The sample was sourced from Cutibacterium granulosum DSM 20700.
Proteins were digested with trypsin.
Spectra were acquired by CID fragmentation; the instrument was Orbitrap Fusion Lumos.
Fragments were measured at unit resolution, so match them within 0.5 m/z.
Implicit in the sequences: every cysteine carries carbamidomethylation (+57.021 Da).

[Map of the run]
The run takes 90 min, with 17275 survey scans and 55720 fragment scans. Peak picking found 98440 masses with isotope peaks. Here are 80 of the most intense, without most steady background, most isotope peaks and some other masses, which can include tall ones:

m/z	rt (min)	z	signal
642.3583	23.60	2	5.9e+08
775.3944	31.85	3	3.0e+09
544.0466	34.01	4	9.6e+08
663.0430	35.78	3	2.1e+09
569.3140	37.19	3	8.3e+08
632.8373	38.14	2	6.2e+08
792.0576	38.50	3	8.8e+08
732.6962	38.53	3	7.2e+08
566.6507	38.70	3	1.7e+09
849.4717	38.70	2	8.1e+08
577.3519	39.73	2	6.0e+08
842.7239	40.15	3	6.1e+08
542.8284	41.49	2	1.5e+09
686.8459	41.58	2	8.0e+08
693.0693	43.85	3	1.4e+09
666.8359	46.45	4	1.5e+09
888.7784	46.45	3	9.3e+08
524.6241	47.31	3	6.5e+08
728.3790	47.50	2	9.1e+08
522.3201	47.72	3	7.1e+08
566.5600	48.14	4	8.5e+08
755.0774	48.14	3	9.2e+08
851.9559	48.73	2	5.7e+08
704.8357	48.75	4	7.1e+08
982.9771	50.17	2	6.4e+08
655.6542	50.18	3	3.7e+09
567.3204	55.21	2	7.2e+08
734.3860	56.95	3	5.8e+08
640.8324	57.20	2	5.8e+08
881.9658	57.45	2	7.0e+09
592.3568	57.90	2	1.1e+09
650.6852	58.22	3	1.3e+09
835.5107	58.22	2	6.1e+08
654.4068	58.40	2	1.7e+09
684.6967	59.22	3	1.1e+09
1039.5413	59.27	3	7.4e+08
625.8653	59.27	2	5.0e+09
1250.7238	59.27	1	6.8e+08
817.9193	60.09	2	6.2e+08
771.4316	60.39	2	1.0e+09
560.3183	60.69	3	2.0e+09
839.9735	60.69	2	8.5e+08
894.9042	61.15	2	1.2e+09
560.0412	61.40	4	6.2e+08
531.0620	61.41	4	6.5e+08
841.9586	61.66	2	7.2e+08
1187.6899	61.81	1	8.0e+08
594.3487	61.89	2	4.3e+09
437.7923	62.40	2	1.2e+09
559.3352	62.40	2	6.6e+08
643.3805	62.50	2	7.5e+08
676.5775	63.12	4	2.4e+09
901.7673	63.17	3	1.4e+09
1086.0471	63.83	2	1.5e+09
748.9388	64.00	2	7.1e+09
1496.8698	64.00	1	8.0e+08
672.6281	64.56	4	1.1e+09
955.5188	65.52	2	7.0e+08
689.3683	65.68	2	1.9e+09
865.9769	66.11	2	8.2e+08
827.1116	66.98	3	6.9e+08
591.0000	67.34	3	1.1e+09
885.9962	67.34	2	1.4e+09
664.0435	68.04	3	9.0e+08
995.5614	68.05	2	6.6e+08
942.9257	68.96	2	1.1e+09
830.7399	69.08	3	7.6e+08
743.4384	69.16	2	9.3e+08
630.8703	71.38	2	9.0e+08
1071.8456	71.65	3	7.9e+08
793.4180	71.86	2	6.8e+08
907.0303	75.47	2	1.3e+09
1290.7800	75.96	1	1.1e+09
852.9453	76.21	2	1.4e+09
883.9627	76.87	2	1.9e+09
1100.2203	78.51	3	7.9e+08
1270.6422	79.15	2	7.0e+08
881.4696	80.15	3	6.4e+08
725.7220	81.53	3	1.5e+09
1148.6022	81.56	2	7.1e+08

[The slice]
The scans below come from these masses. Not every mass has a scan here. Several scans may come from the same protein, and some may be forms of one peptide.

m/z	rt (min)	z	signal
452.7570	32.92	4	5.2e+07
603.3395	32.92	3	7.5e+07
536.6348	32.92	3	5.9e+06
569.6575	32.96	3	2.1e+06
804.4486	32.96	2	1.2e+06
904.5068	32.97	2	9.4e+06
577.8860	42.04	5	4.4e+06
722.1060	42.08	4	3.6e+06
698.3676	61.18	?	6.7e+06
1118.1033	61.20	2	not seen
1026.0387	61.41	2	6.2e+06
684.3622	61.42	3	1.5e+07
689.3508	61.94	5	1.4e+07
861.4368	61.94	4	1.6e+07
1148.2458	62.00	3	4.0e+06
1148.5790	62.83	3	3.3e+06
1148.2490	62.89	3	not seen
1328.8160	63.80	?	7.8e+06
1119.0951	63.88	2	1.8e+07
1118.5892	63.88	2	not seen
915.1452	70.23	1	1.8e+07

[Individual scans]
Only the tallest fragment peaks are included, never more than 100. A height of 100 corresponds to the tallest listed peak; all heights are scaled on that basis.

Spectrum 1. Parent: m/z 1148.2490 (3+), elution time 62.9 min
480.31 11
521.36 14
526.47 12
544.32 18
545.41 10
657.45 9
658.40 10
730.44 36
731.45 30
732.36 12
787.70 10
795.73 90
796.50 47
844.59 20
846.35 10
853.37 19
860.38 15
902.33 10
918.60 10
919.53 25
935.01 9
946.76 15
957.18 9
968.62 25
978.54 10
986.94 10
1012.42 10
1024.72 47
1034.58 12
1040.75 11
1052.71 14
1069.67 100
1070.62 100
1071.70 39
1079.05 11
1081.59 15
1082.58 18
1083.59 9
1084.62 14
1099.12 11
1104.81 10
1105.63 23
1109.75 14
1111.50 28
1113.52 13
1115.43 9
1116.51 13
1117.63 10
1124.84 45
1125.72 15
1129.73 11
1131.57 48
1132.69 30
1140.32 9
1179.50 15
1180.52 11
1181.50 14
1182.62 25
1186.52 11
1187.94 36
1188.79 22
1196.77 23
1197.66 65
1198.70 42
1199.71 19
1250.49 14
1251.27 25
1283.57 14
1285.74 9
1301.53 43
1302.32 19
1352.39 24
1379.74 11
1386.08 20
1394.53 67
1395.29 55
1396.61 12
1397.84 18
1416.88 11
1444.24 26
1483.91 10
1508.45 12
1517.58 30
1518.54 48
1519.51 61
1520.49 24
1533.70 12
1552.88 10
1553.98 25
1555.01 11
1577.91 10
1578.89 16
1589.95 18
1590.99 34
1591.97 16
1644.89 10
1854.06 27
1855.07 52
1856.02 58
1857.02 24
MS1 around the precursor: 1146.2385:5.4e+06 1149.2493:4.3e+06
Fragment matches: 480.31 (y(4)), 730.44 (y(6)), 1069.67 (y(9)), 1197.66 (y(10)), 1589.95 (y(14)), 795.73 (y(14)(2+)), 853.37 (y(15)(2+)), 1181.50 (y(22)(2+)), 1250.49 (y(23)(2+)), 657.45 (b(6)), 1081.59 (b(9)), 1196.77 (b(10)), 1396.61 (b(12)), 1552.88 (b(14)), 1854.06 (b(17)), 1187.94 (b(22)(2+)), 1416.88 (b(26)-18(2+)), 1198.70 (y(10) iso1)
Peptide: IPSIFVWTHDSIGVGEDGPTHQPIEHLAAYR, probable

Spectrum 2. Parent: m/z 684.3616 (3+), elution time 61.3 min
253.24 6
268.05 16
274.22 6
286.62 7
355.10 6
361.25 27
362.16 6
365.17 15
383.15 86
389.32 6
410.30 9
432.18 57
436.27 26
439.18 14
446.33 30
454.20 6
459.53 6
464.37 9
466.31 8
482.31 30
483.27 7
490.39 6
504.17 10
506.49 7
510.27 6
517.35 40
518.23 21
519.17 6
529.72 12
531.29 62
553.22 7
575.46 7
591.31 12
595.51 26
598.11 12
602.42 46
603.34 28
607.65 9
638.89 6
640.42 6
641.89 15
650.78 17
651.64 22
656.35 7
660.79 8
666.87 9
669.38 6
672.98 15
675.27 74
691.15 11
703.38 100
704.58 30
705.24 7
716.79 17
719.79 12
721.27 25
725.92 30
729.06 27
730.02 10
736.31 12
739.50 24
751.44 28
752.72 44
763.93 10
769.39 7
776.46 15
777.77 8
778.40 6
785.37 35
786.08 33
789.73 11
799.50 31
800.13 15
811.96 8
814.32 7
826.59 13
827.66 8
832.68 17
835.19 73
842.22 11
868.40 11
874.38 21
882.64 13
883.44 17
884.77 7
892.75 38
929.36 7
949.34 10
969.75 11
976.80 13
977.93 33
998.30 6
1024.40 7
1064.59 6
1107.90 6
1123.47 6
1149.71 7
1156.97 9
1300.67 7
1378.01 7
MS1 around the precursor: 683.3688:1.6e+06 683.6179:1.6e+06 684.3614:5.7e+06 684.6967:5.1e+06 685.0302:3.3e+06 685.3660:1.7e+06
Fragment matches: 361.25 (y(2)), 432.18 (y(3)), 531.29 (y(4)), 703.38 (y(6)), 832.68 (y(7)), 1300.67 (y(12)), 650.78 (y(12)(2+)), 729.06 (y(13)(2+)), 785.37 (y(14)(2+)), 835.19 (y(15)(2+)), 892.75 (y(16)(2+)), 949.34 (y(17)(2+)), 977.93 (y(18)(2+)), 268.05 (b(3)), 383.15 (b(4)), 482.31 (b(5)), 751.44 (b(7)), 553.22 (b(11)(2+)), 675.27 (b(13)(2+)), 814.32 (y(7)-18), 929.36 (y(8)-17), 365.17 (b(4)-18), 595.51 (b(6) or y(16)(3+)), 602.42 (y(5) or y(11)(2+)), 362.16 (y(2) iso1), 483.27 (b(5) iso1), 704.58 (y(6) iso1)
Peptide: PGLDVIRPADANETAVAWR, secure

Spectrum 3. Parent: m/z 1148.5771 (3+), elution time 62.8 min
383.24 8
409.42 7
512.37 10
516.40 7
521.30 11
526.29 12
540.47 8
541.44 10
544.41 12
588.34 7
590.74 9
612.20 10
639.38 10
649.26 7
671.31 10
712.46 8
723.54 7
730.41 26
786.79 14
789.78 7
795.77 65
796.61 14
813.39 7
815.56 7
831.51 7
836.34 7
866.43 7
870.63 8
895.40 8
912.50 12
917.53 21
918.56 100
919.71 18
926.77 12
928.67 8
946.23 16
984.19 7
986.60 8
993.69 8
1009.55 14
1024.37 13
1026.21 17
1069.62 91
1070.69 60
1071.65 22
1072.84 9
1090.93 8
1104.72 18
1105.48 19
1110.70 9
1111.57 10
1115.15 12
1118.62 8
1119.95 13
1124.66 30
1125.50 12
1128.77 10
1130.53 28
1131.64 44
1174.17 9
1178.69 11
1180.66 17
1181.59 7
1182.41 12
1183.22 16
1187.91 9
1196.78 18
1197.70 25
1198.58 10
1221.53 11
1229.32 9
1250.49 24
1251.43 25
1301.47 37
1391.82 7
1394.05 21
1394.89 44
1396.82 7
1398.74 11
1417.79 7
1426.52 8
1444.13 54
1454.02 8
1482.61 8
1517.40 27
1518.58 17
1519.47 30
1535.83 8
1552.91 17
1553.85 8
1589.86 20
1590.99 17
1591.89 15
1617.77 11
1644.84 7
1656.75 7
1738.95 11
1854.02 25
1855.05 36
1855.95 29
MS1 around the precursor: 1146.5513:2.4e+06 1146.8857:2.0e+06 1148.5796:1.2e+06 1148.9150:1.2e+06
Compared with scan 1, the neutral mass is about 0.98 Da heavier. The peaks in common include scan 1's b(10), b(12), b(14), b(17), y(6), y(9) and y(23)(2+).
Fragment matches: 409.42 (y(3)), 730.41 (y(6)), 1069.62 (y(9)), 1124.66 (y(21)(2+)), 1182.41 (y(22)(2+)), 1250.49 (y(23)(2+)), 1301.47 (y(24)(2+)), 1394.05 (y(25)(2+)), 1444.13 (y(26)(2+)), 1517.40 (y(27)(2+)), 1617.77 (y(29)(2+)), 541.44 (b(9)(2+)), 1196.78 (b(10)), 1396.82 (b(12)), 1552.91 (b(14)), 1738.95 (b(16)), 1854.02 (b(17)), 1426.52 (b(26)(2+)), 1482.61 (b(27)(2+)), 712.46 (y(6)-18), 1180.66 (y(10)-18), 1656.75 (y(30)-18(2+)), 540.47 (b(5)-18), 639.38 (b(6)-18), 1178.69 (b(10)-18), 383.24 (a(4)), 815.56 (a(7)), 1070.69 (y(9) iso1)
Peptide: IPSIFVWTHDSIGVGEDGPTHQ[+0.9840]PIEHLAAYR, probable

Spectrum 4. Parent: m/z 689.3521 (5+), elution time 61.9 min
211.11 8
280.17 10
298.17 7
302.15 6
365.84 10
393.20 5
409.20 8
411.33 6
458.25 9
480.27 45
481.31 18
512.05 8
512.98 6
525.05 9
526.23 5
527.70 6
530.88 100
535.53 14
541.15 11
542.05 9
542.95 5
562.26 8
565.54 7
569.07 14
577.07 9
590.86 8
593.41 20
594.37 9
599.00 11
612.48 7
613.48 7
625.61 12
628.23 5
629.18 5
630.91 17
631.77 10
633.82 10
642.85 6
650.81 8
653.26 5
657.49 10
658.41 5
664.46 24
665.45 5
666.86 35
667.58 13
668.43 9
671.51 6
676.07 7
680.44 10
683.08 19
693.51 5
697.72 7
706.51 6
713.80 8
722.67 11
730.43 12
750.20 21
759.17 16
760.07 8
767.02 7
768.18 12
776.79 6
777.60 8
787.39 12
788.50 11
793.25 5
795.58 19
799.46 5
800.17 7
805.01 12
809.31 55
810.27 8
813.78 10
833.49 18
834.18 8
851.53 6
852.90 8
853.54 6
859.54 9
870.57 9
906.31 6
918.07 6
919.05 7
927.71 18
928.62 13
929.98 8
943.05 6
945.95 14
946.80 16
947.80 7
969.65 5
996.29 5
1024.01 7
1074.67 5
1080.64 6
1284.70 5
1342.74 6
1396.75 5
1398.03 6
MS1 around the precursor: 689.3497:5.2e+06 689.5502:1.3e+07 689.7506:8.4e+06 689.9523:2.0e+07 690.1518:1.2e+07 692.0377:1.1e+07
Same neutral mass as scan 1, in a different charge state. Shared peaks include that scan's b(6), b(12), y(4), y(6), y(14)(2+) and y(15)(2+).
Fragment matches: 409.20 (y(3)), 480.27 (y(4)), 593.41 (y(5)), 730.43 (y(6)), 365.84 (y(6)(2+)), 859.54 (y(7)), 535.53 (y(9)(2+)), 767.02 (y(13)(2+)), 795.58 (y(14)(2+)), 852.90 (y(15)(2+)), 569.07 (y(15)(3+)), 945.95 (y(17)(2+)), 1024.01 (y(19)(2+)), 683.08 (y(19)(3+)), 1080.64 (y(20)(2+)), 211.11 (b(2)), 298.17 (b(3)), 411.33 (b(4)), 657.49 (b(6)), 599.00 (b(10)(2+)), 1396.75 (b(12)), 927.71 (b(17)(2+)), 280.17 (b(3)-18), 393.20 (b(4)-18), 481.31 (y(4) iso1), 594.37 (y(5) iso1), 658.41 (b(6) iso1)
Peptide: IPSIFVWTHDSIGVGEDGPTHQPIEHLAAYR, secure

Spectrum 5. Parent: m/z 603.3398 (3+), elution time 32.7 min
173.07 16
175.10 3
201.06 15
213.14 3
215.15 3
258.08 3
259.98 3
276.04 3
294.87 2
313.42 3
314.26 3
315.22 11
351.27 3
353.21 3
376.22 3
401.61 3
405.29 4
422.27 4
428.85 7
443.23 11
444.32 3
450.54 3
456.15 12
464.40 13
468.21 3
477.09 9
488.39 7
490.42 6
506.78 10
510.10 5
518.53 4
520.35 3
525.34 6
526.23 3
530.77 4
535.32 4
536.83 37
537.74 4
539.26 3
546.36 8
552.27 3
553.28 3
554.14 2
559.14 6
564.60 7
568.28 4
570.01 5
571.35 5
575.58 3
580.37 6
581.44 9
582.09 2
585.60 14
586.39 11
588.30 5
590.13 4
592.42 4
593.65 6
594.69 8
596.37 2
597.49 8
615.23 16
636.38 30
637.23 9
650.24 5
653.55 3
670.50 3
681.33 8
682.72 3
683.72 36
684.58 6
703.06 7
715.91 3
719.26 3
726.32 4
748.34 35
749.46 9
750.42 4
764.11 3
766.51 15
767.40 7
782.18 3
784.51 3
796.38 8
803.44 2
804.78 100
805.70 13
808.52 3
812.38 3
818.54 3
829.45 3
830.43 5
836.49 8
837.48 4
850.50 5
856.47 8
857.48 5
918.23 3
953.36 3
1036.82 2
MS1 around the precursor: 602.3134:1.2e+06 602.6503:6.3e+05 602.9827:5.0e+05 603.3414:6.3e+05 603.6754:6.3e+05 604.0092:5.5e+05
Fragment matches: 175.10 (y(1)), 488.39 (y(4)), 856.47 (y(8)), 506.78 (y(9)(2+)), 615.23 (y(11)(2+)), 683.72 (y(12)(2+)), 456.15 (y(12)(3+)), 748.34 (y(13)(2+)), 804.78 (y(14)(2+)), 536.83 (y(14)(3+)), 201.06 (b(2)), 314.26 (b(3)), 443.23 (b(4)), 580.37 (b(5)), 681.33 (b(6)), 796.38 (b(7)), 477.09 (b(8)(2+)), 173.07 (a(2)), 597.49 (parent-18(3+)), 444.32 (b(4) iso1), 857.48 (y(8) iso1)
Peptide: TVLEHTDRPSALVLTR, secure

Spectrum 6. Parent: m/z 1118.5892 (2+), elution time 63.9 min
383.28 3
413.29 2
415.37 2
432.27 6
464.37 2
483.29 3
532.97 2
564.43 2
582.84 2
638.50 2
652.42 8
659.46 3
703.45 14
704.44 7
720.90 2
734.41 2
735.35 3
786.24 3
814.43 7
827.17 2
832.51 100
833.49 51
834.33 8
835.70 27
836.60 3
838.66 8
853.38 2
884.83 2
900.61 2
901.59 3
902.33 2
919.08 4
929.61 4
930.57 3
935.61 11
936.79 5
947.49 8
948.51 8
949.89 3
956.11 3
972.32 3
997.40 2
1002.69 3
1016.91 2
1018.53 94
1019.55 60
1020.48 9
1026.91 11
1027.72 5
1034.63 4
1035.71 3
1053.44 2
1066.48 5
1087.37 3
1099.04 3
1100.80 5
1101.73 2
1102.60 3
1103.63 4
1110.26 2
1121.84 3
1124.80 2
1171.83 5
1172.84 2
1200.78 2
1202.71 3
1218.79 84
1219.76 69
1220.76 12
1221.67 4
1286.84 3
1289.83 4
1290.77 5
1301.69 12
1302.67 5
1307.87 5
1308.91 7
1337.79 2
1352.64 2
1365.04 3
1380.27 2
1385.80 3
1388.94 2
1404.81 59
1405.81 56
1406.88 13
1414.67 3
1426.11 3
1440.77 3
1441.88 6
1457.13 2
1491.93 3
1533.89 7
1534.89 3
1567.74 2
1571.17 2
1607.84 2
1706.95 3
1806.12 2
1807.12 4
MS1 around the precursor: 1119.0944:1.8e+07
Against scan 2, the neutral mass is about 185.10 Da heavier. The peaks in common include that scan's y(3), y(6) and y(7).
Fragment matches: 432.27 (y(3)), 703.45 (y(6)), 832.51 (y(7)), 947.49 (y(8)), 1018.53 (y(9)), 1301.69 (y(12)), 835.70 (y(15)(2+)), 1026.91 (y(19)(2+)), 935.61 (b(9)), 1103.63 (b(11)), 1218.79 (b(12)), 1289.83 (b(13)), 1404.81 (b(14)), 1533.89 (b(15)), 814.43 (y(7)-18), 1440.77 (y(13)-17), 1200.78 (b(12)-18), 638.50 (a(7)), 704.44 (y(6) iso1), 833.49 (y(7) iso1), 936.79 (b(9) iso1), 1019.55 (y(9) iso1), 1219.76 (b(12) iso1), 1302.67 (y(12) iso1), 1405.81 (b(14) iso1), 1534.89 (b(15) iso1)
Peptide: AIPGLDVIRPADAN[+0.9840]ETAVAWR, secure

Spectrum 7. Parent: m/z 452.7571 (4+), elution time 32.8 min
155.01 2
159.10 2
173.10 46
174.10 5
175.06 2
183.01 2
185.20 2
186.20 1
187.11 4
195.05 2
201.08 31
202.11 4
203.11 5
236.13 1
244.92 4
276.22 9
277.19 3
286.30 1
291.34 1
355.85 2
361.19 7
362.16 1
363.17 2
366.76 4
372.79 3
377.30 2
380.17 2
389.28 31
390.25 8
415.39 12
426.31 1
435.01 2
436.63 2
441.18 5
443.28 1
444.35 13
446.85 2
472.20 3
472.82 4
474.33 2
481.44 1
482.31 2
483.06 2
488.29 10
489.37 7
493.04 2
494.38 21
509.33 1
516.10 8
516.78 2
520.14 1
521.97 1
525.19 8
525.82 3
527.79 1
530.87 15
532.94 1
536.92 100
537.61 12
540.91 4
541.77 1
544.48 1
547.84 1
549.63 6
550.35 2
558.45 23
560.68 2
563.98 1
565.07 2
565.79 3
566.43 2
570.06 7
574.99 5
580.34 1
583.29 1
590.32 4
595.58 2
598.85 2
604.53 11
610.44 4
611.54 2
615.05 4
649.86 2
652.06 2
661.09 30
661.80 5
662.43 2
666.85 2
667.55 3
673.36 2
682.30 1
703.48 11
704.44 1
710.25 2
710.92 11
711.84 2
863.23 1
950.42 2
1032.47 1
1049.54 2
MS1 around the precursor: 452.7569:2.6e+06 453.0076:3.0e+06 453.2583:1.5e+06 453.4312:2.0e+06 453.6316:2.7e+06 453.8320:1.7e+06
Same neutral mass as scan 5, in a different charge state and at about the same time. The peaks in common include scan 5's b(2), y(4), y(11)(2+) and y(14)(3+).
Fragment matches: 276.22 (y(2)), 389.28 (y(3)), 488.29 (y(4)), 615.05 (y(11)(2+)), 536.92 (y(14)(3+)), 201.08 (b(2)), 525.19 (b(9)(2+)), 604.53 (b(11)(2+)), 661.09 (b(12)(2+)), 530.87 (y(14)-18(3+)), 173.10 (a(2)), 415.39 (a(4)), 390.25 (y(3) iso1)
Peptide: TVLEHTDRPSALVLTR, secure

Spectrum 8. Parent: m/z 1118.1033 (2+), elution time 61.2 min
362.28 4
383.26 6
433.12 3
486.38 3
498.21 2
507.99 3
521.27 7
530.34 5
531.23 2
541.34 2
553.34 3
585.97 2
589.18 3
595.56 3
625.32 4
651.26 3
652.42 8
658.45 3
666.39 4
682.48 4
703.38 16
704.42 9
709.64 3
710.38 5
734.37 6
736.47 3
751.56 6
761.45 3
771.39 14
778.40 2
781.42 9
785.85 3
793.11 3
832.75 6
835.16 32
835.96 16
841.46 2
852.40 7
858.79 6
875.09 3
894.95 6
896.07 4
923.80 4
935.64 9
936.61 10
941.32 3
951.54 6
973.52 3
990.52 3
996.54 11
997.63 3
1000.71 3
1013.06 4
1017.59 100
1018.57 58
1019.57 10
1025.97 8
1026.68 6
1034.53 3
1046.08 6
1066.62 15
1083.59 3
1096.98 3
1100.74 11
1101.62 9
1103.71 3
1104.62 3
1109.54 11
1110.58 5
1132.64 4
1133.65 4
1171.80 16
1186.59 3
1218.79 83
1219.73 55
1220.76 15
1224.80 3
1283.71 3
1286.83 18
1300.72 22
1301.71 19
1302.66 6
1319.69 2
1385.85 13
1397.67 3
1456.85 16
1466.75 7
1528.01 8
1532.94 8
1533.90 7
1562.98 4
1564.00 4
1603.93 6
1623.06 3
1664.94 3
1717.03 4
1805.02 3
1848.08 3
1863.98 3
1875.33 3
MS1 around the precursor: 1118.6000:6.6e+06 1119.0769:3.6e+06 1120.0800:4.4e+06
Compared with scan 6, this peptide measures about 0.97 Da lighter. The peaks in common include that scan's b(9), b(11), b(12) and y(6).
Fragment matches: 703.38 (y(6)), 1017.59 (y(9)), 1132.64 (y(10)), 1300.72 (y(12)), 1456.85 (y(13)), 835.16 (y(15)(2+)), 666.39 (b(7)), 935.64 (b(9)), 1103.71 (b(11)), 1218.79 (b(12)), 1532.94 (b(15)), 1186.59 (y(11)-17), 1283.71 (y(12)-17), 761.45 (b(8)-18), 1385.85 (b(14)-18), 751.56 (a(8)), 704.42 (y(6) iso1), 1018.57 (y(9) iso1), 1219.73 (b(12) iso1), 1301.71 (y(12) iso1), 1533.90 (b(15) iso1)
Peptide: AIPGLDVIRPADANETAVAWR, secure

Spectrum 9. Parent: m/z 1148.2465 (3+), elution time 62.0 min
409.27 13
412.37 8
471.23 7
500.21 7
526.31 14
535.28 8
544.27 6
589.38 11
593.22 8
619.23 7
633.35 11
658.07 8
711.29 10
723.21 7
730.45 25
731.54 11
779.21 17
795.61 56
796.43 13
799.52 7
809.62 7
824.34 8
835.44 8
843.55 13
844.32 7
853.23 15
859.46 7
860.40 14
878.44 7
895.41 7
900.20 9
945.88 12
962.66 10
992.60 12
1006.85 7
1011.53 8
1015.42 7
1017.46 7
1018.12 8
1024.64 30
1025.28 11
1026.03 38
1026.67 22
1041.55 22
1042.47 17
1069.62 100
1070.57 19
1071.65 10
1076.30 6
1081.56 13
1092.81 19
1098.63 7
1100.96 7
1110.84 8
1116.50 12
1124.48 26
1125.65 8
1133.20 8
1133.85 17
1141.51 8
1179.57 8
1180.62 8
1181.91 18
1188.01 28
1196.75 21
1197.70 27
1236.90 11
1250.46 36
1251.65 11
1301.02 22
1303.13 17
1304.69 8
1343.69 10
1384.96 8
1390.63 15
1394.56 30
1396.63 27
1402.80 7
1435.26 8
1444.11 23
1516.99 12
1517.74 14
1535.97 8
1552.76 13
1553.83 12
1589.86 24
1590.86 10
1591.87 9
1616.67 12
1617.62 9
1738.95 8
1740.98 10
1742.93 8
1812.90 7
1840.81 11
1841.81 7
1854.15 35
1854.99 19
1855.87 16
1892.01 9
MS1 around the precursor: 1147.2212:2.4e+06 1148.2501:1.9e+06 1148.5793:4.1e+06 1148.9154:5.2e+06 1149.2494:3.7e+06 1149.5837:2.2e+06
The same neutral mass as scan 4, in a different charge state and at about the same time. Shared peaks include scan 4's b(12), y(3), y(6), y(7), y(9)(2+), y(14)(2+), y(15)(2+) and y(17)(2+).
Fragment matches: 409.27 (y(3)), 730.45 (y(6)), 859.46 (y(7)), 1069.62 (y(9)), 535.28 (y(9)(2+)), 1197.70 (y(10)), 1589.86 (y(14)), 795.61 (y(14)(2+)), 853.23 (y(15)(2+)), 945.88 (y(17)(2+)), 1124.48 (y(21)(2+)), 1181.91 (y(22)(2+)), 1250.46 (y(23)(2+)), 1301.02 (y(24)(2+)), 962.66 (y(26)(3+)), 1516.99 (y(27)(2+)), 1110.84 (y(30)(3+)), 843.55 (b(7)), 1081.56 (b(9)), 1196.75 (b(10)), 1396.63 (b(12)), 1738.95 (b(16)), 1517.74 (b(28)(2+)), 731.54 (y(6) iso1), 1070.57 (y(9) iso1), 1590.86 (y(14) iso1)
Peptide: IPSIFVWTHDSIGVGEDGPTHQPIEHLAAYR, secure

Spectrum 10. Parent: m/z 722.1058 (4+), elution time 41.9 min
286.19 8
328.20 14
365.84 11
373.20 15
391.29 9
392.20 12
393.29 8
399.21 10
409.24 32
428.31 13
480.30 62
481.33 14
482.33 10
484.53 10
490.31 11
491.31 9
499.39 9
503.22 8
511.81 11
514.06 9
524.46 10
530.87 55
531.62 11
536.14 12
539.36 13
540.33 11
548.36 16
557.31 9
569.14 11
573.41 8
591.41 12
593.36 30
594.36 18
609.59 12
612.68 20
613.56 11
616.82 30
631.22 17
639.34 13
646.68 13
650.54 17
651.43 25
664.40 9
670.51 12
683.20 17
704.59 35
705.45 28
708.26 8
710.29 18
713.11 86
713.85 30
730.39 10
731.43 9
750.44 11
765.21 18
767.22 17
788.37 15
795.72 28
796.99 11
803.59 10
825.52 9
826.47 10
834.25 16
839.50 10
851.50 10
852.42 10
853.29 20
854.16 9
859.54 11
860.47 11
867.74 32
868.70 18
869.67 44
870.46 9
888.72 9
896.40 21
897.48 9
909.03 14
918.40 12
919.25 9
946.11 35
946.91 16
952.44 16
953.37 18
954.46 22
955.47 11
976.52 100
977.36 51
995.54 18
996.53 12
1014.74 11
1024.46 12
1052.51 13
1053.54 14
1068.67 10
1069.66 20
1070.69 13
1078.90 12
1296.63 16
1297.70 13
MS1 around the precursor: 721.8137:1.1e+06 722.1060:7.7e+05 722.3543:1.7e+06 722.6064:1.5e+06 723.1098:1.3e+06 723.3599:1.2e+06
Compared with scan 9, the neutral mass is about 557.32 Da lighter. Recurring here: scan 9's y(3), y(6), y(7), y(14)(2+) and y(17)(2+). Shifted by that mass: that scan's b(7) to 286.19 (b(2) here), b(10) to 639.34 (b(5) here), b(12) to 839.50 (b(7) here).
Fragment matches: 409.24 (y(3)), 480.30 (y(4)), 593.36 (y(5)), 730.39 (y(6)), 859.54 (y(7)), 795.72 (y(14)(2+)), 530.87 (y(14)(3+)), 946.11 (y(17)(2+)), 867.74 (y(24)(3+)), 286.19 (b(2)), 639.34 (b(5)), 839.50 (b(7)), 896.40 (b(8)), 1052.51 (b(10)), 591.41 (b(11)(2+)), 1296.63 (b(12)), 392.20 (y(3)-17), 995.54 (b(9) or y(18)(2+)), 1069.66 (y(9) or b(20)-18(2+)), 481.33 (y(4) iso1), 897.48 (b(8) iso1), 1297.70 (b(12) iso1)
Peptide: VWTHDSIGVGEDGPTHQPIEHLAAYR, secure

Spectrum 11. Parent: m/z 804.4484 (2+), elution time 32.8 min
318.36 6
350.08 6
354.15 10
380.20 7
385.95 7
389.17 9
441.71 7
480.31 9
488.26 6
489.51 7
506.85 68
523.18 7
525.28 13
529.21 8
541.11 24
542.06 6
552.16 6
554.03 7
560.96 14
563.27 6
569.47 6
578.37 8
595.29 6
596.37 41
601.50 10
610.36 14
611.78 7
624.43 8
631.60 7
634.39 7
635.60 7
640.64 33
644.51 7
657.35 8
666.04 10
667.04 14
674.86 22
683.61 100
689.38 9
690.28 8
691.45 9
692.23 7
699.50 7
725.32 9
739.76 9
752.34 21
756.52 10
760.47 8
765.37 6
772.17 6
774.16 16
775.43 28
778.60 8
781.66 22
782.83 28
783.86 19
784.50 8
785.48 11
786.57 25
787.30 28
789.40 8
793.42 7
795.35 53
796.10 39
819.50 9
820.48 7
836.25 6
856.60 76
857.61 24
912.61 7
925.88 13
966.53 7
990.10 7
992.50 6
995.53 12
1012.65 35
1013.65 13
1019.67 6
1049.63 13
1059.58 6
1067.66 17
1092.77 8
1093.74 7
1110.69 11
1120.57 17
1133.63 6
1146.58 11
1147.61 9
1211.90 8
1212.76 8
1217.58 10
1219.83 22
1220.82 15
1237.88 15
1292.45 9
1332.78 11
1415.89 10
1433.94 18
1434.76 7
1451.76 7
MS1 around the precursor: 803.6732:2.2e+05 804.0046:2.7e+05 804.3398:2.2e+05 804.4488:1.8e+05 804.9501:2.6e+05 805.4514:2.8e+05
Relative to scan 5, the neutral mass is about 200.12 Da lighter. Recurring here: scan 5's y(4), y(8), y(9)(2+) and y(12)(2+). Shifted by that mass: that scan's b(5) to 380.20 (b(3) here), b(7) to 596.37 (b(5) here).
Fragment matches: 389.17 (y(3)), 488.26 (y(4)), 601.50 (y(5)), 856.60 (y(8)), 1012.65 (y(9)), 506.85 (y(9)(2+)), 683.61 (y(12)(2+)), 380.20 (b(3)), 596.37 (b(5)), 752.34 (b(6)), 1120.57 (b(10)), 560.96 (b(10)(2+)), 1219.83 (b(11)), 1332.78 (b(12)), 1433.94 (b(13)), 1110.69 (y(10)-17), 578.37 (b(5)-18), 1415.89 (b(13)-18), 795.35 (parent-18(2+)), 857.61 (y(8) iso1), 1013.65 (y(9) iso1), 1220.82 (b(11) iso1), 1434.76 (b(13) iso1)
Peptide: LEHTDRPSALVLTR, secure

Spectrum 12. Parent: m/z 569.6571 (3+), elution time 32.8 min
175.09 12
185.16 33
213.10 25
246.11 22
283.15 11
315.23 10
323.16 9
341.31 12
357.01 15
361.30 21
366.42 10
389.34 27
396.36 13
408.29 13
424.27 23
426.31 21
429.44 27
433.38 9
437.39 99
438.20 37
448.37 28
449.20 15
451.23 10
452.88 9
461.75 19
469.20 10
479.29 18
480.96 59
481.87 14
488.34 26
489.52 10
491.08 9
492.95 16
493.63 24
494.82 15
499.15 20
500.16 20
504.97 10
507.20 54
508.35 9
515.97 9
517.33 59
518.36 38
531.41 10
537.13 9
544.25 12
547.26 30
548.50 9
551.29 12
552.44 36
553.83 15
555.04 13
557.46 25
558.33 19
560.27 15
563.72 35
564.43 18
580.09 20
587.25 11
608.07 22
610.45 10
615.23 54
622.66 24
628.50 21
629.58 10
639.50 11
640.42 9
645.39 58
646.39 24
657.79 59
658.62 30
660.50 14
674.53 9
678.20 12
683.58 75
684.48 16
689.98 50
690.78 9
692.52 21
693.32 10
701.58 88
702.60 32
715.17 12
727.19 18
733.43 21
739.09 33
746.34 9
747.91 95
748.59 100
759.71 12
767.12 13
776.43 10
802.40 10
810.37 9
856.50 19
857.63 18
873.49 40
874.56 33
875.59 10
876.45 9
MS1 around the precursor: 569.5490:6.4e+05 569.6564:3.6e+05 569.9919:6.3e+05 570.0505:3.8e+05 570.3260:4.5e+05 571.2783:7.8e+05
Relative to scan 11, this peptide measures about 99.07 Da heavier. The two peak together, so the shorter may have broken off the longer in the ion source. Shared peaks include that scan's y(3), y(4), y(8), y(9)(2+) and y(12)(2+). Moved by the same mass, divided by the ion's charge: that scan's b(3) to 479.29 (b(4) here), b(10)(2+) to 610.45 (b(11)(2+) here).
Fragment matches: 175.09 (y(1)), 389.34 (y(3)), 488.34 (y(4)), 856.50 (y(8)), 507.20 (y(9)(2+)), 564.43 (y(10)(2+)), 615.23 (y(11)(2+)), 683.58 (y(12)(2+)), 747.91 (y(13)(2+)), 213.10 (b(2)), 479.29 (b(4)), 426.31 (b(7)(2+)), 553.83 (b(10)(2+)), 610.45 (b(11)(2+)), 767.12 (b(14)(2+)), 185.16 (a(2)), 563.72 (parent-18(3+)), 489.52 (y(4) iso1)
Peptide: VLEHTDRPSALVLTR, secure

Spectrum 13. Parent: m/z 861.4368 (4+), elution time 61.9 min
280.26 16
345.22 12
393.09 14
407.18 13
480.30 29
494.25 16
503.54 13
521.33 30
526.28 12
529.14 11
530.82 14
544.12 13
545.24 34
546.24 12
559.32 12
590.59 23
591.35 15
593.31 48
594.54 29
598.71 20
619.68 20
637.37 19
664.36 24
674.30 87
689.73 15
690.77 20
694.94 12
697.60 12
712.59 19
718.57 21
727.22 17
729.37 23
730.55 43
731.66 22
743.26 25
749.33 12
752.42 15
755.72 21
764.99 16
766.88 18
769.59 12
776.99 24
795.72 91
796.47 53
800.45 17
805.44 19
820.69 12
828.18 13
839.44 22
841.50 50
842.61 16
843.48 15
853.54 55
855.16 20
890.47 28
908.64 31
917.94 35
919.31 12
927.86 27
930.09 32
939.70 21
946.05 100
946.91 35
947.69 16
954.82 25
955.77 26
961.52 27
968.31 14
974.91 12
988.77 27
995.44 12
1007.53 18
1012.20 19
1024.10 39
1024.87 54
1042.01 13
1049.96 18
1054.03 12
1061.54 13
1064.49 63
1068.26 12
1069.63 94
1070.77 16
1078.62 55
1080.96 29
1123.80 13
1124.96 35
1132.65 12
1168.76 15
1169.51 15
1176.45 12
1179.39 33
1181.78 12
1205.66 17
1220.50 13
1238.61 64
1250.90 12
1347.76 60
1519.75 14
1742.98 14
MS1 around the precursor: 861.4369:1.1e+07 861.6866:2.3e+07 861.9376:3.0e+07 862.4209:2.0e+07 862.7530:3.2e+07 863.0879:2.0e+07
The same neutral mass as scan 9, at another charge and at about the same time. Recurring here: scan 9's y(6), y(9), y(14)(2+), y(17)(2+) and y(22)(2+).
Fragment matches: 480.30 (y(4)), 593.31 (y(5)), 730.55 (y(6)), 1069.63 (y(9)), 795.72 (y(14)(2+)), 917.94 (y(16)(2+)), 946.05 (y(17)(2+)), 664.36 (y(18)(3+)), 1024.10 (y(19)(2+)), 1080.96 (y(20)(2+)), 1181.78 (y(22)(2+)), 1078.62 (y(29)(3+)), 776.99 (b(14)(2+)), 805.44 (b(15)(2+)), 927.86 (b(17)(2+)), 1123.80 (b(21)(2+)), 988.77 (b(27)(3+)), 718.57 (y(12)(2+) or b(13)-18(2+)), 995.44 (y(18)(2+) or b(19)-18(2+)), 731.66 (y(6) iso1), 1070.77 (y(9) iso1)
Peptide: IPSIFVWTHDSIGVGEDGPTHQPIEHLAAYR, secure

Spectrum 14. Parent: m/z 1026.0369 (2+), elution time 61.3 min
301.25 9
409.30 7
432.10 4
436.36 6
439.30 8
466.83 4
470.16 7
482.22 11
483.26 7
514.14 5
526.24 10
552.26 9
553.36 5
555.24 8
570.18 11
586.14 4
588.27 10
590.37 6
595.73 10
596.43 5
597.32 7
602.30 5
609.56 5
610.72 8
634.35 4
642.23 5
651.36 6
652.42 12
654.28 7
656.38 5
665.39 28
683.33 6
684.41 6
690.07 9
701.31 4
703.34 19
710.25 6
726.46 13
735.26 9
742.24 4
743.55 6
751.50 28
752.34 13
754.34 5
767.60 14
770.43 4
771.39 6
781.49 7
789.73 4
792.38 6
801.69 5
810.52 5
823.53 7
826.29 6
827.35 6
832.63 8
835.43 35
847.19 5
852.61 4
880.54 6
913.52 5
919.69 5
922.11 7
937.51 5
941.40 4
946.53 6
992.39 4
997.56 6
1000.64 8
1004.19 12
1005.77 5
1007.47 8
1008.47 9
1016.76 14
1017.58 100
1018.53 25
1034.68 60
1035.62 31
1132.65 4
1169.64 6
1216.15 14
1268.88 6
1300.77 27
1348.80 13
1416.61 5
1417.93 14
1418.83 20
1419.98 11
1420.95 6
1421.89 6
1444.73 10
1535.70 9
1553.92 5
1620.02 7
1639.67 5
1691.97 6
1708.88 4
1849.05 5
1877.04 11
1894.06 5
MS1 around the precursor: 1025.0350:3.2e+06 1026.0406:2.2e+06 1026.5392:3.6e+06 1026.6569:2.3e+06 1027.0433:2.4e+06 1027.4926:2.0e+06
Same neutral mass as scan 2, in a different charge state and at about the same time. The peaks in common include scan 2's b(5), b(7), y(3), y(6), y(7), y(12) and y(15)(2+).
Fragment matches: 432.10 (y(3)), 703.34 (y(6)), 832.63 (y(7)), 946.53 (y(8)), 1017.58 (y(9)), 1132.65 (y(10)), 1300.77 (y(12)), 835.43 (y(15)(2+)), 482.22 (b(5)), 751.50 (b(7)), 919.69 (b(9)), 1034.68 (b(10)), 610.72 (b(12)(2+)), 1348.80 (b(13)), 1620.02 (b(16)), 1877.04 (b(18)), 1000.64 (y(9)-17), 1849.05 (a(18)), 752.34 (b(7) iso1), 1018.53 (y(9) iso1), 1035.62 (b(10) iso1)
Peptide: PGLDVIRPADANETAVAWR, secure

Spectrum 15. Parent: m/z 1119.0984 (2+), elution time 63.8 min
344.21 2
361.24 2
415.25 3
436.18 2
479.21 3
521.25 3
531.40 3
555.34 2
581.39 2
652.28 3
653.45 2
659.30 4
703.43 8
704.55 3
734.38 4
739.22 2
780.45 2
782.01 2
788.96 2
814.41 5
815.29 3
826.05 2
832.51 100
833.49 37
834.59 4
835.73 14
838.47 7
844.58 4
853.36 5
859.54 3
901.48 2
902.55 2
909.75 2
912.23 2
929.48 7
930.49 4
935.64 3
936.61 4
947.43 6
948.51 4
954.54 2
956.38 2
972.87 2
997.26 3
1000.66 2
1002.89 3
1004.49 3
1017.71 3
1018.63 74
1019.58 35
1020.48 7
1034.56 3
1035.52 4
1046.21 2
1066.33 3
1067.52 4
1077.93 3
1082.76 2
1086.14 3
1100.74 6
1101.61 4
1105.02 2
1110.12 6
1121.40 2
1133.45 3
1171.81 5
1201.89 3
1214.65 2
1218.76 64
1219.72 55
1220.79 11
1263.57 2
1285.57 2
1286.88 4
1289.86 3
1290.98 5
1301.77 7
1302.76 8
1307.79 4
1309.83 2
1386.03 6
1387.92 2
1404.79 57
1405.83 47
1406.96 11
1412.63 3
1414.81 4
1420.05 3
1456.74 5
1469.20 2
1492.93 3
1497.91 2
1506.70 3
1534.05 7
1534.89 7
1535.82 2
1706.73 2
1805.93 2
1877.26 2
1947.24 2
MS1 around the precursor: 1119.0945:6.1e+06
Fragment matches: 361.24 (y(2)), 531.40 (y(4)), 703.43 (y(6)), 832.51 (y(7)), 947.43 (y(8)), 1018.63 (y(9)), 1301.77 (y(12)), 835.73 (y(15)(2+)), 935.64 (b(9)), 1218.76 (b(12)), 1289.86 (b(13)), 1404.79 (b(14)), 344.21 (y(2)-17), 415.25 (y(3)-17), 814.41 (y(7)-18), 929.48 (y(8)-18), 704.55 (y(6) iso1), 815.29 (y(7)-18 iso1), 833.49 (y(7) iso1), 948.51 (y(8) iso1), 1019.58 (y(9) iso1), 1219.72 (b(12) iso1), 1405.83 (b(14) iso1)
Peptide: AIPGLDVIRPADAN[+0.9840]ETAVAWR as its M+1 isotope, probable

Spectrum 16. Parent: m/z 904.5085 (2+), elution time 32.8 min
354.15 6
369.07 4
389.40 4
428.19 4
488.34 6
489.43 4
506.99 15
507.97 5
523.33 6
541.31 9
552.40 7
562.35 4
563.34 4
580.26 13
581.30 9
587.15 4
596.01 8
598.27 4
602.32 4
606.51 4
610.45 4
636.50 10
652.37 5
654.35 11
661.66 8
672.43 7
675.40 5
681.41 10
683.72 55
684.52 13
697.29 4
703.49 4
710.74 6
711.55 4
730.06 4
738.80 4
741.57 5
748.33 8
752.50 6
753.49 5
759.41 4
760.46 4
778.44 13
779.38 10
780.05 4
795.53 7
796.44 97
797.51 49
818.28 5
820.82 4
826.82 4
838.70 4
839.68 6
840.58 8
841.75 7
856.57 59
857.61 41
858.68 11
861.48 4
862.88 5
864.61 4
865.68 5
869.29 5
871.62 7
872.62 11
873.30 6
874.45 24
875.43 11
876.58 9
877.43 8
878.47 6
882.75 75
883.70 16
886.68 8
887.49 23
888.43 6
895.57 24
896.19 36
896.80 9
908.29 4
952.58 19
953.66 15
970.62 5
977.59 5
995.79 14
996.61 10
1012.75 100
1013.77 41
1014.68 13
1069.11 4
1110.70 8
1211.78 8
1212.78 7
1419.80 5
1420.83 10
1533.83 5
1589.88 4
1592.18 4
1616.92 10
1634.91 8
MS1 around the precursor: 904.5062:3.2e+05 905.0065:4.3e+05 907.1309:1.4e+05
The same neutral mass as scan 5, at another charge and at about the same time. Recurring here: that scan's b(5), b(6), b(7), y(4), y(8), y(9)(2+) and y(12)(2+).
Fragment matches: 389.40 (y(3)), 488.34 (y(4)), 672.43 (y(6)), 759.41 (y(7)), 856.57 (y(8)), 1012.75 (y(9)), 506.99 (y(9)(2+)), 683.72 (y(12)(2+)), 580.26 (b(5)), 681.41 (b(6)), 796.44 (b(7)), 952.58 (b(8)), 1419.80 (b(13)), 741.57 (y(7)-18), 1110.70 (y(10)-17), 1211.78 (y(11)-17), 1589.88 (y(14)-18), 562.35 (b(5)-18), 778.44 (b(7)-18), 1616.92 (b(15)-17), 552.40 (a(5)), 895.57 (parent-18(2+)), 797.51 (b(7) iso1), 857.61 (y(8) iso1), 1013.77 (y(9) iso1), 1212.78 (y(11)-17 iso1)
Peptide: TVLEHTDRPSALVLTR, secure

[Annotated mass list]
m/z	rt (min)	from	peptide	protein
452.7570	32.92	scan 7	TVLEHTDRPSALVLTR	Transketolase (A0A9X5LSZ4)
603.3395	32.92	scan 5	TVLEHTDRPSALVLTR	Transketolase (A0A9X5LSZ4)
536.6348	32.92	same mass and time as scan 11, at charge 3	LEHTDRPSALVLTR	Transketolase (A0A9X5LSZ4)
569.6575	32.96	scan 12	VLEHTDRPSALVLTR	Transketolase (A0A9X5LSZ4)
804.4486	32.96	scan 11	LEHTDRPSALVLTR	Transketolase (A0A9X5LSZ4)
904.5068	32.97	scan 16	TVLEHTDRPSALVLTR	Transketolase (A0A9X5LSZ4)
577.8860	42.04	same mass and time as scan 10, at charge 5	VWTHDSIGVGEDGPTHQPIEHLAAYR	Transketolase (A0A9X5LSZ4)
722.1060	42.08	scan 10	VWTHDSIGVGEDGPTHQPIEHLAAYR	Transketolase (A0A9X5LSZ4)
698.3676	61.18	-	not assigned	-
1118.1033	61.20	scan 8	AIPGLDVIRPADANETAVAWR	Transketolase (A0A9X5LSZ4)
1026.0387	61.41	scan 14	PGLDVIRPADANETAVAWR	Transketolase (A0A9X5LSZ4)
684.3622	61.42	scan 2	PGLDVIRPADANETAVAWR	Transketolase (A0A9X5LSZ4)
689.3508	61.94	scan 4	IPSIFVWTHDSIGVGEDGPTHQPIEHLAAYR	Transketolase (A0A9X5LSZ4)
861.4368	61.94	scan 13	IPSIFVWTHDSIGVGEDGPTHQPIEHLAAYR	Transketolase (A0A9X5LSZ4)
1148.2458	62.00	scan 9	IPSIFVWTHDSIGVGEDGPTHQPIEHLAAYR	Transketolase (A0A9X5LSZ4)
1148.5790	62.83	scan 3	IPSIFVWTHDSIGVGEDGPTHQ[+0.9840]PIEHLAAYR	Transketolase (A0A9X5LSZ4)
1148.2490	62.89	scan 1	IPSIFVWTHDSIGVGEDGPTHQPIEHLAAYR	Transketolase (A0A9X5LSZ4)
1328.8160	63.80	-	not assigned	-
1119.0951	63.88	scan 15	AIPGLDVIRPADAN[+0.9840]ETAVAWR as its M+1 isotope	Transketolase (A0A9X5LSZ4)
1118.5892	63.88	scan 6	AIPGLDVIRPADAN[+0.9840]ETAVAWR	Transketolase (A0A9X5LSZ4)
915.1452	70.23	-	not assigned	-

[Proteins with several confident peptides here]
- Scans 1, 2, 3, 4, 5, 6, 7, 8, 9, 10, 11, 12, 13, 14, 15 and 16: 7 peptides of Transketolase (L860_08060, A0A9X5LSZ4). These scans cover residues 474-541 of its 686 residues.